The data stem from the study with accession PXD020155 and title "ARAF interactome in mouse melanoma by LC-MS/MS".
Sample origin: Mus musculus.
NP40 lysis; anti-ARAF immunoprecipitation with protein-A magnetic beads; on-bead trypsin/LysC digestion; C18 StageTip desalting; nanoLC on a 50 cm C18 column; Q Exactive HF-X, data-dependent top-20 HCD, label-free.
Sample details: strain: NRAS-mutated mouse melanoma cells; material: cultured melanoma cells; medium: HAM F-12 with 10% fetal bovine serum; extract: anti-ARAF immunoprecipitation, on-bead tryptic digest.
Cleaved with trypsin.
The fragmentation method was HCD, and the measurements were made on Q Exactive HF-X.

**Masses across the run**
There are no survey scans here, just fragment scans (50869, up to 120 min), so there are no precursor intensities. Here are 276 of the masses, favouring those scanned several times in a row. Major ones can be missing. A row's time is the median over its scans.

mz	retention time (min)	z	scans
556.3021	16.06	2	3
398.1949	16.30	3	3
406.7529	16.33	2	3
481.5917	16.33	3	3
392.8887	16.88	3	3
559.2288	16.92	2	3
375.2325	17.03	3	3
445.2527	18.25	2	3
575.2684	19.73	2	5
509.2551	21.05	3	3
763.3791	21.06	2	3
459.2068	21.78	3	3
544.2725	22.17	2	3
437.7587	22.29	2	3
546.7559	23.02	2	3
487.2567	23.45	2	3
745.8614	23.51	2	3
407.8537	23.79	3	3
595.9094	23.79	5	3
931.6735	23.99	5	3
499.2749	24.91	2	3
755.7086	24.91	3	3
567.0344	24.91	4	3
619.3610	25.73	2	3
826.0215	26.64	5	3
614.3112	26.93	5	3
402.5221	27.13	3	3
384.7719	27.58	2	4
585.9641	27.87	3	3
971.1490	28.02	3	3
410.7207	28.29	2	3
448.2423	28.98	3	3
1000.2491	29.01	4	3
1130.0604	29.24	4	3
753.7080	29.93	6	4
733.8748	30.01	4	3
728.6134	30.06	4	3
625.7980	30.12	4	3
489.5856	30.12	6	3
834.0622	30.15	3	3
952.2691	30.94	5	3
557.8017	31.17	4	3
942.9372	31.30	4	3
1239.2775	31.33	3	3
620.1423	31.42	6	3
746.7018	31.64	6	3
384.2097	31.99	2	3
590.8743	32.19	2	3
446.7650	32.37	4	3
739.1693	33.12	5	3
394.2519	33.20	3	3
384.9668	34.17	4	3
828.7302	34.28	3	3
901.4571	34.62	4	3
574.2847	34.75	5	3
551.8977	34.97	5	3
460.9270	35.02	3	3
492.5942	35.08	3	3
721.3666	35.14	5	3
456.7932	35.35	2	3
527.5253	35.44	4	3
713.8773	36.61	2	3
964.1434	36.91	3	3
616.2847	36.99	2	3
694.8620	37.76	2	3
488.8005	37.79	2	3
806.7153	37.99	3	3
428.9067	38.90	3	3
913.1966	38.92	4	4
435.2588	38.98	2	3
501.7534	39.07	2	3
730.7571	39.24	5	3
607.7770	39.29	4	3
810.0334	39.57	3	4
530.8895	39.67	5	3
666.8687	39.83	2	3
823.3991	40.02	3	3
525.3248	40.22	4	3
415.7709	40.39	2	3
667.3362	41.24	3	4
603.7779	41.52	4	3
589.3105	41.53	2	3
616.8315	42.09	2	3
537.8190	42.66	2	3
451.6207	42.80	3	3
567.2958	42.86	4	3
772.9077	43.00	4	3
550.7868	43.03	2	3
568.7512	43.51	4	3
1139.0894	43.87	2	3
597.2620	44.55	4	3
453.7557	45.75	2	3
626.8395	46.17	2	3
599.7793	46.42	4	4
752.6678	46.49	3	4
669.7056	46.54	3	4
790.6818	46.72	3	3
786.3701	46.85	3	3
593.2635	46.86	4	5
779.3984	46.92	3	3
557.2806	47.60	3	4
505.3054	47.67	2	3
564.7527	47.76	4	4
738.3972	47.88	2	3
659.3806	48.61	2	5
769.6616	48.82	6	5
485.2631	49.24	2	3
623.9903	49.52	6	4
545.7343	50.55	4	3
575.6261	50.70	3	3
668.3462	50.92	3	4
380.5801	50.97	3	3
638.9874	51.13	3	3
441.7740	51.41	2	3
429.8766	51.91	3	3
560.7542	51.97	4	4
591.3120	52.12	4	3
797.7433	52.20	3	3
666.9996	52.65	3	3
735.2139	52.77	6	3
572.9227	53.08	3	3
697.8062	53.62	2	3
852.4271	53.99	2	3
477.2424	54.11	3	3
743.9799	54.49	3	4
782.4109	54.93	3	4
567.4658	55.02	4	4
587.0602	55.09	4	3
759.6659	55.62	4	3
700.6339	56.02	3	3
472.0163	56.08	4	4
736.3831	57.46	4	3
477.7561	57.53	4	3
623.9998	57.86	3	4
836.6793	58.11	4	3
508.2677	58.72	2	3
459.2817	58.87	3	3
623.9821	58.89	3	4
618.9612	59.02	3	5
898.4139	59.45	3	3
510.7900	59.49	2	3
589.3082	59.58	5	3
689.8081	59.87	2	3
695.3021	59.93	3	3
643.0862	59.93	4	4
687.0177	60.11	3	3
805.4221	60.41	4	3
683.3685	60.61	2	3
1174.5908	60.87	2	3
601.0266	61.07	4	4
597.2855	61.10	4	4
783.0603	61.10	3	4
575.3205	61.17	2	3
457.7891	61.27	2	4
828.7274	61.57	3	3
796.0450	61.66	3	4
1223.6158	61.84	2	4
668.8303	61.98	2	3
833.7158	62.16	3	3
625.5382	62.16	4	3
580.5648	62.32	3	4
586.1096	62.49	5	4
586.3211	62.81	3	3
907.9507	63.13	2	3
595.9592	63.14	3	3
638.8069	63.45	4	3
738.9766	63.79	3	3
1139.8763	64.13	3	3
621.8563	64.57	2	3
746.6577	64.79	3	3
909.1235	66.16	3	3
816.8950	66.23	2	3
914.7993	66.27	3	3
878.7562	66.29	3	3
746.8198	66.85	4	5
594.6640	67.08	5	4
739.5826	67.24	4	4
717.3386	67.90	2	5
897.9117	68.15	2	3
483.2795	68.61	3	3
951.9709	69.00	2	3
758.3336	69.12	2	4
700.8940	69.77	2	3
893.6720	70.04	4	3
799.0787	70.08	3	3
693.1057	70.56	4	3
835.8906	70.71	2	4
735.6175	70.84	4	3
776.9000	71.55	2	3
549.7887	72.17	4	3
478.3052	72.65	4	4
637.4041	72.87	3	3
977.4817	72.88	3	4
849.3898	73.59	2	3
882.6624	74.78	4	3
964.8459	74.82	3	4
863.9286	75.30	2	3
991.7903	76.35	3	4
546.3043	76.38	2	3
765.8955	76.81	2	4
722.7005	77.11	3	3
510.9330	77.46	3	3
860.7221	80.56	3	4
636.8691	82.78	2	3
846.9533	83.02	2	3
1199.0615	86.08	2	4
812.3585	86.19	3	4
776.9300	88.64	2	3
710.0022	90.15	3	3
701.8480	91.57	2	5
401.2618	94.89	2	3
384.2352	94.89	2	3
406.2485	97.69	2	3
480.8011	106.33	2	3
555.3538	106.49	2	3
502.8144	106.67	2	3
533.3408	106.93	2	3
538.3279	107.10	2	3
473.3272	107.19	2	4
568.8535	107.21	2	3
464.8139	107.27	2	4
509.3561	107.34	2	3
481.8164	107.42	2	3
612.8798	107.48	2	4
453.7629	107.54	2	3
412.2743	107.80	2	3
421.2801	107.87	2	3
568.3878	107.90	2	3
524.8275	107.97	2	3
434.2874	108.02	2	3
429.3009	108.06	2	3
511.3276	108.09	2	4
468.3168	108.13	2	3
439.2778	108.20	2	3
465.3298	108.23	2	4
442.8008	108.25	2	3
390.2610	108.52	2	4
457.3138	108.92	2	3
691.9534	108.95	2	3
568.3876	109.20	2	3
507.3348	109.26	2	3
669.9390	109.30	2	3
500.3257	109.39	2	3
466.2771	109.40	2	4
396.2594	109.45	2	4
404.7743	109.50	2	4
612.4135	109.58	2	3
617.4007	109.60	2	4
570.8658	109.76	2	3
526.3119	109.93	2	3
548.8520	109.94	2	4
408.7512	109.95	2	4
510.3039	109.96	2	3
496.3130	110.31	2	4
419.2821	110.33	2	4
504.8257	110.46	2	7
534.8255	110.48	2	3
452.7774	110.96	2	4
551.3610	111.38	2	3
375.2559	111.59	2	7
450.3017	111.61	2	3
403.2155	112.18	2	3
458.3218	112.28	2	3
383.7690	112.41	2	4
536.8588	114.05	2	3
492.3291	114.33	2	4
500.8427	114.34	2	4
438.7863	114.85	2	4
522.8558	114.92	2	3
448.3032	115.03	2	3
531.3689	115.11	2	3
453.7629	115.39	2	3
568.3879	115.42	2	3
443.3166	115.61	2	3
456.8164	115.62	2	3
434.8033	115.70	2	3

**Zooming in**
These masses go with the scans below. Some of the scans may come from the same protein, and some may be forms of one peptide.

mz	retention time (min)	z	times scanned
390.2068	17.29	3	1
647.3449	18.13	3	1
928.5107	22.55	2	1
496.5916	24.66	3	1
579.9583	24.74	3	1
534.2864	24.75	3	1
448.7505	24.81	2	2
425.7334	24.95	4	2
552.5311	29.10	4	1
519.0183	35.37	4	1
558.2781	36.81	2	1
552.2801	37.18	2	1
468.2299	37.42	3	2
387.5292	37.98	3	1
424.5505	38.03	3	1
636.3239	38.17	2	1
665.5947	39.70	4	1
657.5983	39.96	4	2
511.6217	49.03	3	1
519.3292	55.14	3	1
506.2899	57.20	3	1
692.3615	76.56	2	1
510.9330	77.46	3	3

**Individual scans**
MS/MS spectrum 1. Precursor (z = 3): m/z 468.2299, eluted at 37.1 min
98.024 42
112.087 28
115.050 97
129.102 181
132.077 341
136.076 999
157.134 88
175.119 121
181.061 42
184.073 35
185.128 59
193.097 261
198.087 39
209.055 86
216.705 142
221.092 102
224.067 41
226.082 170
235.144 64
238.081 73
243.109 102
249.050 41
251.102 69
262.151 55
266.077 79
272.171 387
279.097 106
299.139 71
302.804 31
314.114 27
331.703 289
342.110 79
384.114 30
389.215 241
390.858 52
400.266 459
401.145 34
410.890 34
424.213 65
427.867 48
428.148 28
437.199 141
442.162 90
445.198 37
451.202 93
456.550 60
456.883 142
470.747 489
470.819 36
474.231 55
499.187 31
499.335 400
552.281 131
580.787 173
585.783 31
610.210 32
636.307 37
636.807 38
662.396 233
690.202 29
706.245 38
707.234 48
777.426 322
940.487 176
Assigned peaks: {"112.087": "R-NH3 immonium", "136.076": "Y immonium", "175.119": "y1", "193.097": "int. GY-CO", "221.092": "int. GY", "226.082": "b2-NH3", "243.109": "b2", "251.102": "int. YD-CO", "272.171": "y2", "279.097": "int. YD", "331.703": "y5^2", "389.215": "y6^2", "400.266": "y3", "442.162": "int. YYD", "470.747": "y7^2", "499.335": "y4", "552.281": "y8^2", "580.787": "y9^2", "636.307": "y10-NH3^2", "636.807": "y10-NH3^2 M+1", "662.396": "y5", "777.426": "y6", "940.487": "y7"}
Best match: NQGYYDYVKPR
Probability correct: 99%
Protein: 2-oxoglutarate dehydrogenase complex component E1 (Ogdh, Q60597)

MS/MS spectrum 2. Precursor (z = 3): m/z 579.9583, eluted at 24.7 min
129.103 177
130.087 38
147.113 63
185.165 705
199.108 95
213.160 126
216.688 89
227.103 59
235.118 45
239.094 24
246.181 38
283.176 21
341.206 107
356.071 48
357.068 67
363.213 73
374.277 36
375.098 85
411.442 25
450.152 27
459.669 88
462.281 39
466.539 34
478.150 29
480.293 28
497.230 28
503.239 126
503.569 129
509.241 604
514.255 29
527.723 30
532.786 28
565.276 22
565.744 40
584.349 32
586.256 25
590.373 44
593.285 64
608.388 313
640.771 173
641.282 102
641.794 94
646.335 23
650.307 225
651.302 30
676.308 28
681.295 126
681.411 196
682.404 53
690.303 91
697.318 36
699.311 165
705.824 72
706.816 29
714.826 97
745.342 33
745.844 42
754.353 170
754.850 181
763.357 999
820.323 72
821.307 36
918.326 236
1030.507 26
Assigned peaks: {"129.103": "y1-H2O", "130.087": "y1-NH3", "147.113": "y1", "185.165": "a2", "199.108": "int. PE-CO", "213.160": "b2", "227.103": "int. PE", "235.118": "int. PH", "246.181": "y2", "363.213": "int. PHK", "374.277": "y3", "462.281": "int. PHKV", "509.241": "y14^3", "593.285": "y11^2", "608.388": "y5", "641.794": "y12-NH3^2", "650.307": "y12^2", "705.824": "y13-H2O^2", "714.826": "y13^2", "754.353": "y14-H2O^2", "754.850": "y14-NH3^2", "763.357": "y14^2"}
Best match: VIPENGPAAQDPHKVK + a calcium ion in place of two protons (+37.947 Da) (site open)
Probability correct: 90%
Protein: 2-oxoglutarate dehydrogenase complex component E1 (Ogdh, Q60597)

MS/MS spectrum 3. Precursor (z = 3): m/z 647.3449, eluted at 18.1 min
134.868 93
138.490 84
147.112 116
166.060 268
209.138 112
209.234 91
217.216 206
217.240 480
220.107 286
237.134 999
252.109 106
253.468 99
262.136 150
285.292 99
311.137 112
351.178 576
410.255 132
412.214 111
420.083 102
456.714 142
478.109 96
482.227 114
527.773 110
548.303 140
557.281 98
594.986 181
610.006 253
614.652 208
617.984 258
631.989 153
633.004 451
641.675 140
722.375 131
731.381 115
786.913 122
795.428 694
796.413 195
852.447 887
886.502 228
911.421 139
Assigned peaks: {"147.112": "y1", "209.138": "a2", "237.134": "b2", "252.109": "int. HN", "262.136": "y2", "351.178": "b3", "527.773": "b10^2", "548.303": "y5", "641.675": "prec-NH3^3", "786.913": "y16-NH3^2", "795.428": "y16^2", "852.447": "y17^2", "886.502": "y9"}
Best match: VHNPAGNRHAPAAVASKDK
Probability correct: 90%
Protein: a variant or close relative of Testin (Tes, P47226)

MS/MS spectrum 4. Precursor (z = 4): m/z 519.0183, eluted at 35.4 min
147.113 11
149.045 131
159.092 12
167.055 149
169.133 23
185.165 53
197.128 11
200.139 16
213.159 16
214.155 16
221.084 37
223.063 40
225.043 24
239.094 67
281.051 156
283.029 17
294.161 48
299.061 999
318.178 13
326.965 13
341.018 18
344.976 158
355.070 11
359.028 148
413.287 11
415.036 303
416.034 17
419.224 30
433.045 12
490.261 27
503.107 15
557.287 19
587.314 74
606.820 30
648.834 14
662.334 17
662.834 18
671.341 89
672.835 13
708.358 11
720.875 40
Assigned peaks: {"147.113": "y1", "159.092": "W immonium", "200.139": "b2", "294.161": "y6^2", "318.178": "y3", "419.224": "y4", "490.261": "y5", "587.314": "y6", "648.834": "y14^2", "672.835": "b12^2", "708.358": "b13^2"}
Best match: AKPVW(diox)YAGRDPAAAPATGNK
Probability correct: 35%
Runners-up: anything else [65%]
Protein: 2-oxoglutarate dehydrogenase complex component E1 (Ogdh, Q60597), if the peptide is right

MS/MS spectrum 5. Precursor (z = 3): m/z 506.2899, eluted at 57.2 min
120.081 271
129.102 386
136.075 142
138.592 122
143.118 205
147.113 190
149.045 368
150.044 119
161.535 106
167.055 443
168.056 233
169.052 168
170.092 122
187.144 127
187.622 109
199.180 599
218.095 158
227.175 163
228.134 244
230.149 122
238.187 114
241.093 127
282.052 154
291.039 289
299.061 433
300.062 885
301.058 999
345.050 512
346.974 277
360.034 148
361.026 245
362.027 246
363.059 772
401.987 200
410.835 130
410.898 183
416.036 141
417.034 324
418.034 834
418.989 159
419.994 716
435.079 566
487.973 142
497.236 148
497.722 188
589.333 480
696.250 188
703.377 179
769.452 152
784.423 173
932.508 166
Assigned peaks: {"120.081": "F immonium", "129.102": "y1-H2O", "147.113": "y1", "199.180": "a2", "227.175": "b2", "230.149": "y2-H2O", "589.333": "y5", "703.377": "y6", "932.508": "y8"}
Best match: ILNMLTKNPPFTK
Probability correct: 90%
Protein: Transcription initiation factor TFIID subunit 2 (Taf2, Q8C176)

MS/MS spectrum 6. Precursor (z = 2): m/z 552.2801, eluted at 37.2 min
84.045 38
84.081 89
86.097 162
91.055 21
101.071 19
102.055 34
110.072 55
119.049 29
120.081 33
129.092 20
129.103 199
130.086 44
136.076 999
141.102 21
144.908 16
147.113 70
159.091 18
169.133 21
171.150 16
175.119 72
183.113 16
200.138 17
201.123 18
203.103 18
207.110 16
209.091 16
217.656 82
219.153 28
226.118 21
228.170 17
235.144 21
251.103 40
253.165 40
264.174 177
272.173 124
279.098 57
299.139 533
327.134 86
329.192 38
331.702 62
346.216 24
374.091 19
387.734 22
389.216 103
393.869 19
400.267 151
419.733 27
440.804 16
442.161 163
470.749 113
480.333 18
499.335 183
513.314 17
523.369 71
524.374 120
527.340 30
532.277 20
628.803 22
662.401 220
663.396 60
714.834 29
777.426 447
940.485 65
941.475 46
Relative to scan 1, the neutral mass is about 299.12 Da lighter. Recurring here: scan 1's y3, y4, y5, y5^2, y6, y6^2, y7 and y7^2.
Assigned peaks: {"84.081": "K-NH3 immonium", "136.076": "Y immonium", "175.119": "y1", "228.170": "int. VK", "251.103": "int. YD-CO", "272.173": "y2", "279.098": "int. YD", "299.139": "a2", "327.134": "b2", "331.702": "y5^2", "389.216": "y6^2", "400.267": "y3", "442.161": "b3", "470.749": "y7^2", "499.335": "y4", "662.401": "y5", "777.426": "y6", "940.485": "y7"}
Best match: YYDYVKPR
Probability correct: 99%
Protein: 2-oxoglutarate dehydrogenase complex component E1 (Ogdh, Q60597)

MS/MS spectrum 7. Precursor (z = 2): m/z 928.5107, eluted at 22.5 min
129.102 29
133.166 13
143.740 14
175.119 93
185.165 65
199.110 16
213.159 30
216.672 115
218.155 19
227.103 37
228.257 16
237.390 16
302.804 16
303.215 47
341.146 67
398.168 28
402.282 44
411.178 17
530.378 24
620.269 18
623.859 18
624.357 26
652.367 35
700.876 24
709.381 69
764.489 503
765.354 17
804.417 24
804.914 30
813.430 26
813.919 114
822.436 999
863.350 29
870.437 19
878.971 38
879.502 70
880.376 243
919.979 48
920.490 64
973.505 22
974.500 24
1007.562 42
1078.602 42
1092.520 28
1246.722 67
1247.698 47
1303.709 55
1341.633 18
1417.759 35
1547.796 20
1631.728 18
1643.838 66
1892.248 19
Relative to scan 2, this peptide measures about 118.15 Da heavier. Recurring here: scan 2's b2. Shifted by that mass, divided by the ion's charge: scan 2's y11^2 to 652.367 (y12^2 here), y12^2 to 709.381 (y13^2 here), y14^2 to 822.436 (y15^2 here).
Assigned peaks: {"175.119": "y1", "185.165": "a2", "213.159": "b2", "227.103": "int. PE", "303.215": "y2", "341.146": "int. PEN", "398.168": "int. PENG", "402.282": "y3", "530.378": "y4", "623.859": "y11^2", "624.357": "y11^2 M+1", "652.367": "y12^2", "700.876": "y13-NH3^2", "709.381": "y13^2", "764.489": "y6", "813.430": "y15-H2O^2", "813.919": "y15-NH3^2", "822.436": "y15^2", "878.971": "y16^2", "879.502": "y7", "919.979": "prec-NH3^2", "1007.562": "y8", "1078.602": "y9", "1092.520": "b11", "1246.722": "y11", "1303.709": "y12", "1417.759": "y13", "1643.838": "y15"}
Best match: VIPENGPAAQDPHKVKR
Probability correct: 99%
Protein: 2-oxoglutarate dehydrogenase complex component E1 (Ogdh, Q60597)

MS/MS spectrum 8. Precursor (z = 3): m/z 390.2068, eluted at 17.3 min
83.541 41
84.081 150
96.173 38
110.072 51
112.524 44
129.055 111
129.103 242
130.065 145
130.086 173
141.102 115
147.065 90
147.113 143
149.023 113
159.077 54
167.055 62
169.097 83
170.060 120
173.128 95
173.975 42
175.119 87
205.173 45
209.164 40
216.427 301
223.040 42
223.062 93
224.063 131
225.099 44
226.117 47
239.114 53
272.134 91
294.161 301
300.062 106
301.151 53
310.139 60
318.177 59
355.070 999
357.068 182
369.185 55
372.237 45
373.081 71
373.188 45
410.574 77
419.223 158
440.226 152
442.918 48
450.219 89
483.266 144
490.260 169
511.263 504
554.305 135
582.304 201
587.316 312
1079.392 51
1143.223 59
Assigned peaks: {"84.081": "K-NH3 immonium", "129.103": "y1-H2O", "130.086": "y1-NH3", "147.113": "y1", "272.134": "b2", "294.161": "y6^2", "301.151": "y3-NH3", "318.177": "y3", "369.185": "b3", "419.223": "y4", "440.226": "b4", "483.266": "a5", "490.260": "y5", "511.263": "b5", "554.305": "a6", "582.304": "b6", "587.316": "y6"}
Best match: RDPAAAPATGNK
Probability correct: 99%
Protein: 2-oxoglutarate dehydrogenase complex component E1 (Ogdh, Q60597)

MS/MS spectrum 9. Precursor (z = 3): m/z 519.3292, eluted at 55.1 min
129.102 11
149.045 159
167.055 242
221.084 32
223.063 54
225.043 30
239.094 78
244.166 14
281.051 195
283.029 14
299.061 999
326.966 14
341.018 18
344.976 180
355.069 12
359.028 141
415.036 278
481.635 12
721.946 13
Assigned peaks: {"129.102": "y1-H2O", "244.166": "y2", "481.635": "y12^3", "721.946": "y12^2"}
Best match: LPFRKPLIVFTPK
Probability correct: 60%
Runners-up: anything else [40%]
Protein: 2-oxoglutarate dehydrogenase complex component E1 (Ogdh, Q60597), if the peptide is right

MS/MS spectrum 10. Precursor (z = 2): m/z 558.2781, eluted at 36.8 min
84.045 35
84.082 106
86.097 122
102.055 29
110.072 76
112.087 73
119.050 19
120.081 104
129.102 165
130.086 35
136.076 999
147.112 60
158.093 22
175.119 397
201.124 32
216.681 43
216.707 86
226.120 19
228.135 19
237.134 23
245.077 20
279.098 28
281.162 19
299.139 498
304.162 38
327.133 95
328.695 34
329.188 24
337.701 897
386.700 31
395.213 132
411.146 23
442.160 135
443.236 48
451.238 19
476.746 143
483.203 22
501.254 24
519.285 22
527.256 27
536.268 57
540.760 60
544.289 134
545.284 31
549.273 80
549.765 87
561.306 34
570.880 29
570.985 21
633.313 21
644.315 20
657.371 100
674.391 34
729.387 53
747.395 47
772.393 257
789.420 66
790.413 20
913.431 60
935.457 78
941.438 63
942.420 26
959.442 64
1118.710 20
Assigned peaks: {"84.045": "E-H2O immonium", "86.097": "L/I immonium", "102.055": "E immonium", "112.087": "R-NH3 immonium", "136.076": "Y immonium", "158.093": "y1-NH3", "175.119": "y1", "279.098": "int. YD", "281.162": "y4^2", "299.139": "a2", "304.162": "y2", "327.133": "b2", "328.695": "y5-H2O^2", "329.188": "y5-NH3^2", "337.701": "y5^2", "386.700": "y6-NH3^2", "395.213": "y6^2", "442.160": "b3", "443.236": "y3-NH3", "476.746": "y7^2", "544.289": "y4-NH3", "549.273": "prec-H2O^2", "549.765": "prec-NH3^2", "561.306": "y4", "657.371": "y5-NH3", "674.391": "y5", "772.393": "y6-NH3", "789.420": "y6", "935.457": "y7-NH3", "941.438": "b7"}
Best match: YYDLTRER
Probability correct: 99%
Protein: 2-oxoglutarate dehydrogenase complex component E1 (Ogdh, Q60597)

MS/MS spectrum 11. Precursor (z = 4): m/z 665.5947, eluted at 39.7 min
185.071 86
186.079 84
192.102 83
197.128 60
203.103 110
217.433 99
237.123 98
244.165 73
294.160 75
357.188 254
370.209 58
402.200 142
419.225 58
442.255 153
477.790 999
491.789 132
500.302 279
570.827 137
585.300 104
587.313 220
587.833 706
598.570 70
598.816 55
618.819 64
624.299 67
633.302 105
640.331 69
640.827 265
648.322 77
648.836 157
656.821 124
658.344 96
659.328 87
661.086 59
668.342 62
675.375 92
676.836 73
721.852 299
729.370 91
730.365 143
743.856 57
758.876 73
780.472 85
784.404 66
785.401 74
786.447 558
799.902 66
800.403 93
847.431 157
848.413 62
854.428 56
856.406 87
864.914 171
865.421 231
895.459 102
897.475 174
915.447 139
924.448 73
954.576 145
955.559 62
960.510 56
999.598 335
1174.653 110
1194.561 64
Assigned peaks: {"203.103": "b2", "237.123": "y5-NH3^2", "294.160": "b5^2", "402.200": "y4-NH3", "419.225": "y4", "442.255": "b8^2", "491.789": "b9^2", "587.313": "b5", "640.331": "b6-H2O", "648.836": "y14^2", "658.344": "b6", "661.086": "prec-H2O^4", "721.852": "y15-NH3^2", "730.365": "y15^2", "786.447": "b7", "800.403": "b23^3", "897.475": "y10"}
Best match: TTIDRAKPVW(diox)YAGRDPAAAPATGNK
Probability correct: 40%
Runners-up: anything else [60%]
Protein: 2-oxoglutarate dehydrogenase complex component E1 (Ogdh, Q60597), if the peptide is right

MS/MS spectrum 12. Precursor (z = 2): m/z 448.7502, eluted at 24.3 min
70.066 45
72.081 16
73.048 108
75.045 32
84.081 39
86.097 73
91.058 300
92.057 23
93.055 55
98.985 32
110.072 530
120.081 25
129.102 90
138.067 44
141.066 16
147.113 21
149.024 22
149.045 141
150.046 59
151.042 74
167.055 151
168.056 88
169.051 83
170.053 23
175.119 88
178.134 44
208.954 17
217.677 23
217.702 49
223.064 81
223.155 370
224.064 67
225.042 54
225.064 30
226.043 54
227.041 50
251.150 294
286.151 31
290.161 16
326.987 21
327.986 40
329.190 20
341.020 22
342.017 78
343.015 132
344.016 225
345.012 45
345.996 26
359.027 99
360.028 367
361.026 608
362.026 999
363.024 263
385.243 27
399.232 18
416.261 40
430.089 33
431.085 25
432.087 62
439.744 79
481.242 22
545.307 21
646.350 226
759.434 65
Assigned peaks: {"86.097": "L/I immonium", "110.072": "H immonium", "175.119": "y1", "223.155": "a2", "251.150": "b2", "286.151": "y2-NH3", "399.232": "y3-NH3", "416.261": "y3", "439.744": "prec-H2O^2", "481.242": "b4", "545.307": "y4", "646.350": "y5", "759.434": "y6"}
Best match: HLTELQR
Probability correct: 85%
Runners-up: anything else [15%]
Protein: 2-oxoglutarate dehydrogenase complex component E1 (Ogdh, Q60597)

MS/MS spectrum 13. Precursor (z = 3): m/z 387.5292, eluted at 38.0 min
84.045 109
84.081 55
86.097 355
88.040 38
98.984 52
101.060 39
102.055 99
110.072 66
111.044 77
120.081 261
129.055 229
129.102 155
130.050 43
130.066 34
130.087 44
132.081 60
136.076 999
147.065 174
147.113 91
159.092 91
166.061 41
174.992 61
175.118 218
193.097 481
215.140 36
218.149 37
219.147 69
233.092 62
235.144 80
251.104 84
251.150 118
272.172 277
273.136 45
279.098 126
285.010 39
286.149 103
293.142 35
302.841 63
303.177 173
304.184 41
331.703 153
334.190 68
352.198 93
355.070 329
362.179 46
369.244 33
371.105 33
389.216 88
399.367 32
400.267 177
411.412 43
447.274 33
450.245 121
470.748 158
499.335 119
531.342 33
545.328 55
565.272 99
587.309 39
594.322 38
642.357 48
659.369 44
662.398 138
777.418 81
Against scan 6, the neutral mass is about 57.02 Da heavier. The peaks in common include that scan's y2, y3, y4, y5, y5^2, y6, y6^2 and y7^2.
Assigned peaks: {"84.081": "K-NH3 immonium", "88.040": "D immonium", "136.076": "Y immonium", "175.118": "y1", "193.097": "a2", "272.172": "y2", "331.703": "y5^2", "389.216": "y6^2", "400.267": "y3", "470.748": "y7^2", "499.335": "y4", "662.398": "y5", "777.418": "y6"}
Best match: GYYDYVKPR
Probability correct: 99%
Protein: 2-oxoglutarate dehydrogenase complex component E1 (Ogdh, Q60597)

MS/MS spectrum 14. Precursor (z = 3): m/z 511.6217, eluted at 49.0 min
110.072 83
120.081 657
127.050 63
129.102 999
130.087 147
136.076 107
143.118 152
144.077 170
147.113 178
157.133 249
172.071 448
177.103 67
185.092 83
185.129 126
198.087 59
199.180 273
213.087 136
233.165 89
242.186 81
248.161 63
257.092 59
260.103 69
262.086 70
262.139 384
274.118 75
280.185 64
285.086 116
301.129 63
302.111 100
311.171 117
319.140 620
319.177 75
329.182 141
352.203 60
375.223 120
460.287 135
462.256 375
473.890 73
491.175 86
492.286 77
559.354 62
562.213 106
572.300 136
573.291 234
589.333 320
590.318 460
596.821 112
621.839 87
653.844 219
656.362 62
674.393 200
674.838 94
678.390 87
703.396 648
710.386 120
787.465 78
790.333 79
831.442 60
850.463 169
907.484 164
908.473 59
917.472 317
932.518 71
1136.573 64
Compared with scan 5, the neutral mass is about 16.00 Da heavier. Recurring here: that scan's y1, y5 and y8.
Assigned peaks: {"120.081": "F immonium", "129.102": "y1-H2O", "130.087": "y1-NH3", "147.113": "y1", "199.180": "a2", "248.161": "y2", "492.286": "y4", "589.333": "y5", "596.821": "y10^2", "653.844": "y11^2", "678.390": "y12-CH4SO^2", "710.386": "y12^2", "932.518": "y8"}
Best match: ILNM(ox)LTKNPPFTK
Probability correct: 99%
Protein: Transcription initiation factor TFIID subunit 2 (Taf2, Q8C176)

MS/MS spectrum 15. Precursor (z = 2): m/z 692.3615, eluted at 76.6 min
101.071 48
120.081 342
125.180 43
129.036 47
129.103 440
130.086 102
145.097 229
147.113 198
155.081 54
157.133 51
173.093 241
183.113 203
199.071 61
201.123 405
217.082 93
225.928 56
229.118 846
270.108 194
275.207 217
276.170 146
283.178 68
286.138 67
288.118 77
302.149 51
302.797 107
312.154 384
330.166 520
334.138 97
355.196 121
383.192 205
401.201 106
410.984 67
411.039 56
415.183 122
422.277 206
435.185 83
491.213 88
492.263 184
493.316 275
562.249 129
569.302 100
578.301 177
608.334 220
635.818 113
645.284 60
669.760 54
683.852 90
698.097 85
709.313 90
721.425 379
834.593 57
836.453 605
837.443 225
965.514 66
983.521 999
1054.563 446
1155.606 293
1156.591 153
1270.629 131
Assigned peaks: {"120.081": "F immonium", "129.103": "y1-H2O", "130.086": "y1-NH3", "145.097": "int. TA-CO", "147.113": "y1", "155.081": "int. TA-H2O", "173.093": "int. TA", "199.071": "int. DT-H2O", "201.123": "a2", "217.082": "int. DT", "229.118": "b2", "270.108": "int. DTA-H2O", "275.207": "y2", "276.170": "int. FK", "288.118": "int. DTA", "312.154": "b3-H2O", "330.166": "b3", "334.138": "int. AFD", "383.192": "b4-H2O", "401.201": "b4", "415.183": "int. DLDA", "422.277": "y3", "435.185": "int. DTAF", "491.213": "int. FDLD", "492.263": "y8^2", "493.316": "y4", "569.302": "y10-H2O^2", "578.301": "y10^2", "608.334": "y5", "635.818": "y11^2", "645.284": "b6-H2O", "683.852": "prec-NH3^2", "721.425": "y6", "836.453": "y7", "965.514": "y8-H2O", "983.521": "y8", "1054.563": "y9", "1155.606": "y10", "1270.629": "y11"}
Best match: LDTAFDLDAFKK
Probability correct: 99%
Protein: 2-oxoglutarate dehydrogenase complex component E1 (Ogdh, Q60597)

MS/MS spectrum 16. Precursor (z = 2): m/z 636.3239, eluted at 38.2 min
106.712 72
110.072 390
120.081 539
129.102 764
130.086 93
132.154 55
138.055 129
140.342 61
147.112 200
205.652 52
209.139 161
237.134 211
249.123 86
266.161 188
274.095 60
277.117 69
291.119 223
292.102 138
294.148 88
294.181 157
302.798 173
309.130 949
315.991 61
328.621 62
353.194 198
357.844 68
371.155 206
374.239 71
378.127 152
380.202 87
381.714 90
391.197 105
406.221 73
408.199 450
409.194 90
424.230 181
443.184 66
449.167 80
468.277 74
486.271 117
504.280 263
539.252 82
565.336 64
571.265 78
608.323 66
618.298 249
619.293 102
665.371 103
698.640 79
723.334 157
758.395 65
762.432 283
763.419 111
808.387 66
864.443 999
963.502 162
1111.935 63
Assigned peaks: {"110.072": "H immonium", "120.081": "F immonium", "129.102": "y1-H2O", "130.086": "y1-NH3", "147.112": "y1", "209.139": "int. HV-CO", "237.134": "int. HV", "291.119": "b3-H2O", "292.102": "b3-NH3", "294.181": "y2", "309.130": "b3", "371.155": "int. PSDA", "380.202": "a4", "408.199": "b4", "565.336": "y5", "864.443": "y8", "963.502": "y9"}
Best match: NGHVPSDASLFK
Probability correct: 90%
Protein: Transcription initiation factor TFIID subunit 2 (Taf2, Q8C176)

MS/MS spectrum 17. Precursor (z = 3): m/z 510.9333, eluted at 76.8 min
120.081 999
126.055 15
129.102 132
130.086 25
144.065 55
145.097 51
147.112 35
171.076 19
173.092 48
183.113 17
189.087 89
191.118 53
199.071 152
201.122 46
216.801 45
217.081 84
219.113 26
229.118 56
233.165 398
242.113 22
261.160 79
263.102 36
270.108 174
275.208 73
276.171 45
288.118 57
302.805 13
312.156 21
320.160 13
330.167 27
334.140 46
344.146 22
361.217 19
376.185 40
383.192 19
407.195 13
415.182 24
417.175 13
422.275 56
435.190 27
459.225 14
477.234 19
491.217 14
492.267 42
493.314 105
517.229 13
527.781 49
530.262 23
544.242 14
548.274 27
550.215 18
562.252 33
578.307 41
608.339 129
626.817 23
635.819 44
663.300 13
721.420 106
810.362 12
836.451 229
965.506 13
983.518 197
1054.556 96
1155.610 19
Compared with scan 15, the neutral mass is about 147.07 Da heavier. Recurring here: scan 15's y6, y7, y8, y8^2, y9, y10, y10^2 and y11^2. Shifted by that mass: that scan's b2 to 376.185 (b3 here), b3 to 477.234 (b4 here), b4 to 548.274 (b5 here).
Assigned peaks: {"120.081": "F immonium", "129.102": "y1-H2O", "130.086": "y1-NH3", "145.097": "int. TA-CO", "147.112": "y1", "173.092": "int. TA", "189.087": "int. DT-CO", "191.118": "int. AF-CO", "199.071": "int. DT-H2O", "201.122": "int. LD-CO", "217.081": "int. DT", "219.113": "int. AF", "229.118": "int. LD", "233.165": "a2", "261.160": "b2", "263.102": "int. FD", "270.108": "int. DTA-H2O", "275.208": "y2", "276.171": "int. FK", "288.118": "int. DTA", "312.156": "int. LDT-H2O", "320.160": "int. TAF", "330.167": "int. LDT", "334.140": "int. AFD", "344.146": "int. DLD", "361.217": "y6^2", "376.185": "b3", "415.182": "int. DLDA", "422.275": "y3", "435.190": "int. DTAF", "459.225": "b4-H2O", "477.234": "b4", "491.217": "int. FDLD", "492.267": "y8^2", "493.314": "y4", "527.781": "y9^2", "530.262": "b5-H2O", "548.274": "b5", "578.307": "y10^2", "608.339": "y5", "626.817": "y11-H2O^2", "635.819": "y11^2", "721.420": "y6", "810.362": "b7", "836.451": "y7", "965.506": "y8-H2O", "983.518": "y8", "1054.556": "y9", "1155.610": "y10"}
Best match: FLDTAFDLDAFKK
Probability correct: 99%
Protein: 2-oxoglutarate dehydrogenase complex component E1 (Ogdh, Q60597)

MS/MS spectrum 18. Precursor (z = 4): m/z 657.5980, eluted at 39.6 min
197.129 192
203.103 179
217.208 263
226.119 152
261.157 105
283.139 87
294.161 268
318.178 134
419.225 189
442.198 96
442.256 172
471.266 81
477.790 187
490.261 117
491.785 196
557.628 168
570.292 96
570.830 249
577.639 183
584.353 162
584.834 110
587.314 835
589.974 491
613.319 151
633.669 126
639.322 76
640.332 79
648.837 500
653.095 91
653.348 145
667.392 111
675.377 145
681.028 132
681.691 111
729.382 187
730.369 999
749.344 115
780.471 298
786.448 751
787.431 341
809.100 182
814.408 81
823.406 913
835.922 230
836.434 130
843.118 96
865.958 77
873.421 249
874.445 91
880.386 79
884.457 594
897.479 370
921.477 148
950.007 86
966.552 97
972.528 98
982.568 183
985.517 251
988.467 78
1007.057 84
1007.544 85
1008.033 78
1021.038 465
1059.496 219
Compared with scan 8, this peptide measures about 1458.76 Da heavier. The peaks in common include scan 8's y3, y4 and y5.
Assigned peaks: {"197.129": "int. PV", "203.103": "b2", "261.157": "y2", "294.161": "b5^2", "318.178": "y3", "419.225": "y4", "442.256": "b8^2", "471.266": "int. DRAK", "490.261": "y5", "491.785": "b9^2", "570.292": "b5-NH3", "577.639": "b15^3", "584.834": "b10^2", "587.314": "b5", "613.319": "y13^2", "633.669": "b17^3", "640.332": "b6-H2O", "648.837": "y14^2", "653.095": "prec-H2O^4", "653.348": "prec-NH3^4", "681.028": "b19^3", "729.382": "y8", "730.369": "y15^2", "786.448": "b7", "809.100": "y23^3", "814.408": "y16-H2O^2", "823.406": "y16^2", "865.958": "b15^2", "897.479": "y10", "921.477": "y18^2", "950.007": "b17^2", "982.568": "b9", "985.517": "b18^2", "1021.038": "b19^2"}
Best match: TTIDRAKPVWYAGRDPAAAPATGNK
Probability correct: 99%
Protein: 2-oxoglutarate dehydrogenase complex component E1 (Ogdh, Q60597)

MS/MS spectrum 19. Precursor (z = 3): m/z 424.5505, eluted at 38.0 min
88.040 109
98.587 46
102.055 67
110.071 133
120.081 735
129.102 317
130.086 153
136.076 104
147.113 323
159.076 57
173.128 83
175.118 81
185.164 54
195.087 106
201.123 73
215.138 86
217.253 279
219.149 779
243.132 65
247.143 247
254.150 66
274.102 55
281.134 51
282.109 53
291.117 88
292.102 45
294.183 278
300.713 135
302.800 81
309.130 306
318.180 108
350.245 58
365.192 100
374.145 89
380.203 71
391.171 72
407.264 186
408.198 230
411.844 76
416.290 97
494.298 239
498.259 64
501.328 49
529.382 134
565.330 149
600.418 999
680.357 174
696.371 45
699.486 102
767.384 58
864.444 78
Same neutral mass as scan 16, in a different charge state and at about the same time. The peaks in common include that scan's b3, b4, y1, y2, y5 and y8.
Assigned peaks: {"88.040": "D immonium", "110.071": "H immonium", "120.081": "F immonium", "129.102": "y1-H2O", "130.086": "y1-NH3", "147.113": "y1", "159.076": "int. AS", "173.128": "int. SL-CO", "195.087": "int. GH", "201.123": "int. SL", "274.102": "int. SDA", "281.134": "a3", "291.117": "b3-H2O", "292.102": "b3-NH3", "294.183": "y2", "309.130": "b3", "380.203": "a4", "391.171": "b4-NH3", "407.264": "y3", "408.198": "b4", "494.298": "y4", "565.330": "y5", "680.357": "y6", "767.384": "y7", "864.444": "y8"}
Best match: NGHVPSDASLFK
Probability correct: 99%
Protein: Transcription initiation factor TFIID subunit 2 (Taf2, Q8C176)

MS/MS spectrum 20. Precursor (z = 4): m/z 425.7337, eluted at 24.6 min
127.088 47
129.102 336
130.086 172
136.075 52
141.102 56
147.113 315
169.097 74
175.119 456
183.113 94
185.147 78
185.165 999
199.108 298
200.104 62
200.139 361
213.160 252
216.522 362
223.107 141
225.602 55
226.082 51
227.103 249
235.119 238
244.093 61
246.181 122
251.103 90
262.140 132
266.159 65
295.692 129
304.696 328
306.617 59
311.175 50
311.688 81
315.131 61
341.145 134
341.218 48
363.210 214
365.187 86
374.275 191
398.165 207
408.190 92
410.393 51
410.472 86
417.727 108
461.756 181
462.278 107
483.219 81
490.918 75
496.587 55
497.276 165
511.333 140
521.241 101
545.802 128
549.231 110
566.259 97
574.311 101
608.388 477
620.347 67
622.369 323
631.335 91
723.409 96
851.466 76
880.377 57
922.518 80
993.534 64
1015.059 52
Compared with scan 2, the neutral mass is about 37.95 Da lighter. The peaks in common include that scan's b2, y1, y2, y3 and y5. Moved by the same mass, divided by the ion's charge: scan 2's y11^2 to 574.311, y12^2 to 631.335, y14^3 to 496.587.
Assigned peaks: {"129.102": "y1-H2O", "130.086": "y1-NH3", "141.102": "int. PA-CO", "147.113": "y1", "169.097": "int. PA", "185.165": "a2", "199.108": "int. PE-CO", "200.104": "int. AQ", "213.160": "b2", "226.082": "int. EN-H2O", "227.103": "int. PE", "235.119": "int. PH", "244.093": "int. EN", "246.181": "y2", "266.159": "int. HK", "304.696": "y5^2", "315.131": "int. AQD", "341.145": "int. PEN", "363.210": "int. PHK", "374.275": "y3", "398.165": "int. PENG", "417.727": "y7-NH3^2", "461.756": "y8^2", "462.278": "int. PHKV", "483.219": "int. PAAQD", "496.587": "y14^3", "497.276": "y9^2", "511.333": "y4", "545.802": "y10^2", "566.259": "int. PENGPA", "574.311": "y11^2", "608.388": "y5", "631.335": "y12^2", "723.409": "y6", "851.466": "y7", "922.518": "y8", "993.534": "y9"}
Best match: VIPENGPAAQDPHKVK
Probability correct: 99%
Protein: 2-oxoglutarate dehydrogenase complex component E1 (Ogdh, Q60597)

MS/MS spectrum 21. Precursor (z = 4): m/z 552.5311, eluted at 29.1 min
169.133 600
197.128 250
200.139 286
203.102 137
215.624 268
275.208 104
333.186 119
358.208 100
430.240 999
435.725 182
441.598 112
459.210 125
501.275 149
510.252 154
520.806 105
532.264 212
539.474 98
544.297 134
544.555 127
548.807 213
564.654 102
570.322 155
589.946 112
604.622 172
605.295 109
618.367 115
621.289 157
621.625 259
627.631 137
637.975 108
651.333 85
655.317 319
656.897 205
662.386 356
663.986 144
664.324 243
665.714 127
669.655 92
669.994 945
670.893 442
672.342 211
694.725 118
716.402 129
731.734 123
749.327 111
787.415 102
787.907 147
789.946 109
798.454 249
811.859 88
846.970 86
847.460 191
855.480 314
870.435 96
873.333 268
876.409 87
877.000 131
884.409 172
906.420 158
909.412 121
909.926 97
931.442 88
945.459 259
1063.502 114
Assigned peaks: nothing assigned
Best match: unidentified

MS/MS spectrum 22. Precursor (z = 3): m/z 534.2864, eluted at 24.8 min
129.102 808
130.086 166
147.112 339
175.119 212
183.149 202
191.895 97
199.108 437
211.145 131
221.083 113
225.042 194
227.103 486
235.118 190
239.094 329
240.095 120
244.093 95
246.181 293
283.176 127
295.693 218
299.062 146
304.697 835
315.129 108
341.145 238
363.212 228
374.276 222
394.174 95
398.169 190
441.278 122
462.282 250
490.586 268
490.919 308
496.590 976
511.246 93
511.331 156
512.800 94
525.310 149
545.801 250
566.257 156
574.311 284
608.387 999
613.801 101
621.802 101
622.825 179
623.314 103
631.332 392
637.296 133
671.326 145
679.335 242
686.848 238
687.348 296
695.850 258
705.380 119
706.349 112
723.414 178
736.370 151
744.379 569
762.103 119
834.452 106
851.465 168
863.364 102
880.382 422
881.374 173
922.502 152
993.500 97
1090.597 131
Compared with scan 20, this peptide measures about 99.07 Da lighter. Shared peaks include that scan's y5^2, y6, y7, y8, y10^2, y11^2, y12^2 and y14^3.
Assigned peaks: {"129.102": "y1-H2O", "130.086": "y1-NH3", "147.112": "y1", "183.149": "a2", "199.108": "int. PE-CO", "211.145": "b2", "227.103": "int. PE", "235.118": "int. PH", "244.093": "int. EN", "246.181": "y2", "304.697": "y5^2", "315.129": "int. AQD", "341.145": "int. PEN", "363.212": "int. PHK", "374.276": "y3", "462.282": "int. PHKV", "496.590": "y14^3", "511.246": "b5", "511.331": "y4", "545.801": "y10^2", "566.257": "int. PENGPA", "574.311": "y11^2", "608.387": "y5", "622.825": "y12-NH3^2", "631.332": "y12^2", "679.335": "b7", "686.848": "y13-H2O^2", "687.348": "y13-NH3^2", "695.850": "y13^2", "723.414": "y6", "744.379": "y14^2", "834.452": "y7-NH3", "851.465": "y7", "922.502": "y8", "1090.597": "y10"}
Best match: IPENGPAAQDPHKVK
Probability correct: 99%
Protein: 2-oxoglutarate dehydrogenase complex component E1 (Ogdh, Q60597)

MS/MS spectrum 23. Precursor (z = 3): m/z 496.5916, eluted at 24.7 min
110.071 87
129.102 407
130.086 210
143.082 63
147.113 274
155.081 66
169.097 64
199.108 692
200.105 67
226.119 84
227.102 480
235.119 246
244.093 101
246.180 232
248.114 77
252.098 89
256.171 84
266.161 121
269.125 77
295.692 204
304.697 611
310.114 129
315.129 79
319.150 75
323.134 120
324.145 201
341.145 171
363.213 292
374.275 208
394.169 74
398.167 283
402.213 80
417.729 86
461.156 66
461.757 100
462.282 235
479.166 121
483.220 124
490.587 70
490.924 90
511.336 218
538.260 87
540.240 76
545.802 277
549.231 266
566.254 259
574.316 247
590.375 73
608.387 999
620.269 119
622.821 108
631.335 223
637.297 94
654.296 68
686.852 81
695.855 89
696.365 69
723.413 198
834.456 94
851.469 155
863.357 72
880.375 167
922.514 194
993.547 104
Against scan 22, this peptide measures about 113.08 Da lighter. The peaks in common include scan 22's y5^2, y6, y7, y8, y10^2, y11^2, y12^2 and y13^2. Shifted by that mass: that scan's b5 to 398.167 (b4 here), b7 to 566.254 (b6 here).
Assigned peaks: {"110.071": "H immonium", "129.102": "y1-H2O", "130.086": "y1-NH3", "143.082": "int. AA", "147.113": "y1", "155.081": "int. GP", "169.097": "int. PA", "199.108": "a2", "226.119": "int. GPA", "227.102": "b2", "235.119": "int. PH", "244.093": "int. EN", "246.180": "y2", "256.171": "y4^2", "266.161": "int. HK", "269.125": "int. NGP", "304.697": "y5^2", "315.129": "int. AQD", "323.134": "b3-H2O", "341.145": "b3", "363.213": "int. PHK", "374.275": "y3", "398.167": "b4", "417.729": "y7-NH3^2", "461.757": "y8^2", "462.282": "int. PHKV", "483.220": "int. PAAQD", "490.587": "prec-H2O^3", "490.924": "prec-H2O^3 M+1", "511.336": "y4", "538.260": "a6", "545.802": "y10^2", "549.231": "b6-NH3", "566.254": "b6", "574.316": "y11^2", "608.387": "y5", "620.269": "b7-NH3", "622.821": "y12-NH3^2", "631.335": "y12^2", "637.297": "b7", "686.852": "y13-H2O^2", "695.855": "y13^2", "723.413": "y6", "851.469": "y7", "863.357": "b9-NH3", "880.375": "b9", "922.514": "y8", "993.547": "y9"}
Best match: PENGPAAQDPHKVK
Probability correct: 99%
Protein: 2-oxoglutarate dehydrogenase complex component E1 (Ogdh, Q60597)

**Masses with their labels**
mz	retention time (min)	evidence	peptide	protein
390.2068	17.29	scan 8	RDPAAAPATGNK	Ogdh
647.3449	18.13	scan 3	VHNPAGNRHAPAAVASKDK	a variant or close relative of Tes
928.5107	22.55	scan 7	VIPENGPAAQDPHKVKR	Ogdh
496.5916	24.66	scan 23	PENGPAAQDPHKVK	Ogdh
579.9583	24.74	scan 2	VIPENGPAAQDPHKVK, carrying a calcium ion in place of two protons (+37.947 Da) at an undetermined site	Ogdh
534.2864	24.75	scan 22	IPENGPAAQDPHKVK	Ogdh
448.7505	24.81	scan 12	HLTELQR	Ogdh
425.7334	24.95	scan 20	VIPENGPAAQDPHKVK	Ogdh
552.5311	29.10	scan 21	unknown	-
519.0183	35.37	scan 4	AKPVW(diox)YAGRDPAAAPATGNK (only a guess)	Ogdh, if the peptide is right
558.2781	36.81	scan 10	YYDLTRER	Ogdh
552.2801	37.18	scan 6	YYDYVKPR	Ogdh
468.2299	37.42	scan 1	NQGYYDYVKPR	Ogdh
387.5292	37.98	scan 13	GYYDYVKPR	Ogdh
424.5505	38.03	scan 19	NGHVPSDASLFK	Taf2
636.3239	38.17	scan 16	NGHVPSDASLFK	Taf2
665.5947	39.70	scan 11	TTIDRAKPVW(diox)YAGRDPAAAPATGNK (only a guess)	Ogdh, if the peptide is right
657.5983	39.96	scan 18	TTIDRAKPVWYAGRDPAAAPATGNK	Ogdh
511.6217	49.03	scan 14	ILNM(ox)LTKNPPFTK	Taf2
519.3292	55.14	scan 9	LPFRKPLIVFTPK (uncertain)	Ogdh, if the peptide is right
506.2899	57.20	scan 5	ILNMLTKNPPFTK	Taf2
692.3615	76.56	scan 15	LDTAFDLDAFKK	Ogdh
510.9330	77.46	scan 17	FLDTAFDLDAFKK	Ogdh

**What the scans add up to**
- Scans 1, 2, 6, 7, 8, 10, 12, 13, 15, 17, 18, 20, 22 and 23: 13 peptides of 2-oxoglutarate dehydrogenase complex component E1 (Ogdh, Q60597). These scans cover residues 884-900, 909-916, 962-972, 975-999 and 1002-1021 of its 1023 residues. Scans 4, 9 and 11 may belong here too.
- Scans 5, 14, 16 and 19: 2 peptides of Transcription initiation factor TFIID subunit 2 (Taf2, Q8C176). These scans cover residues 854-865 and 916-928 of its 1104 residues.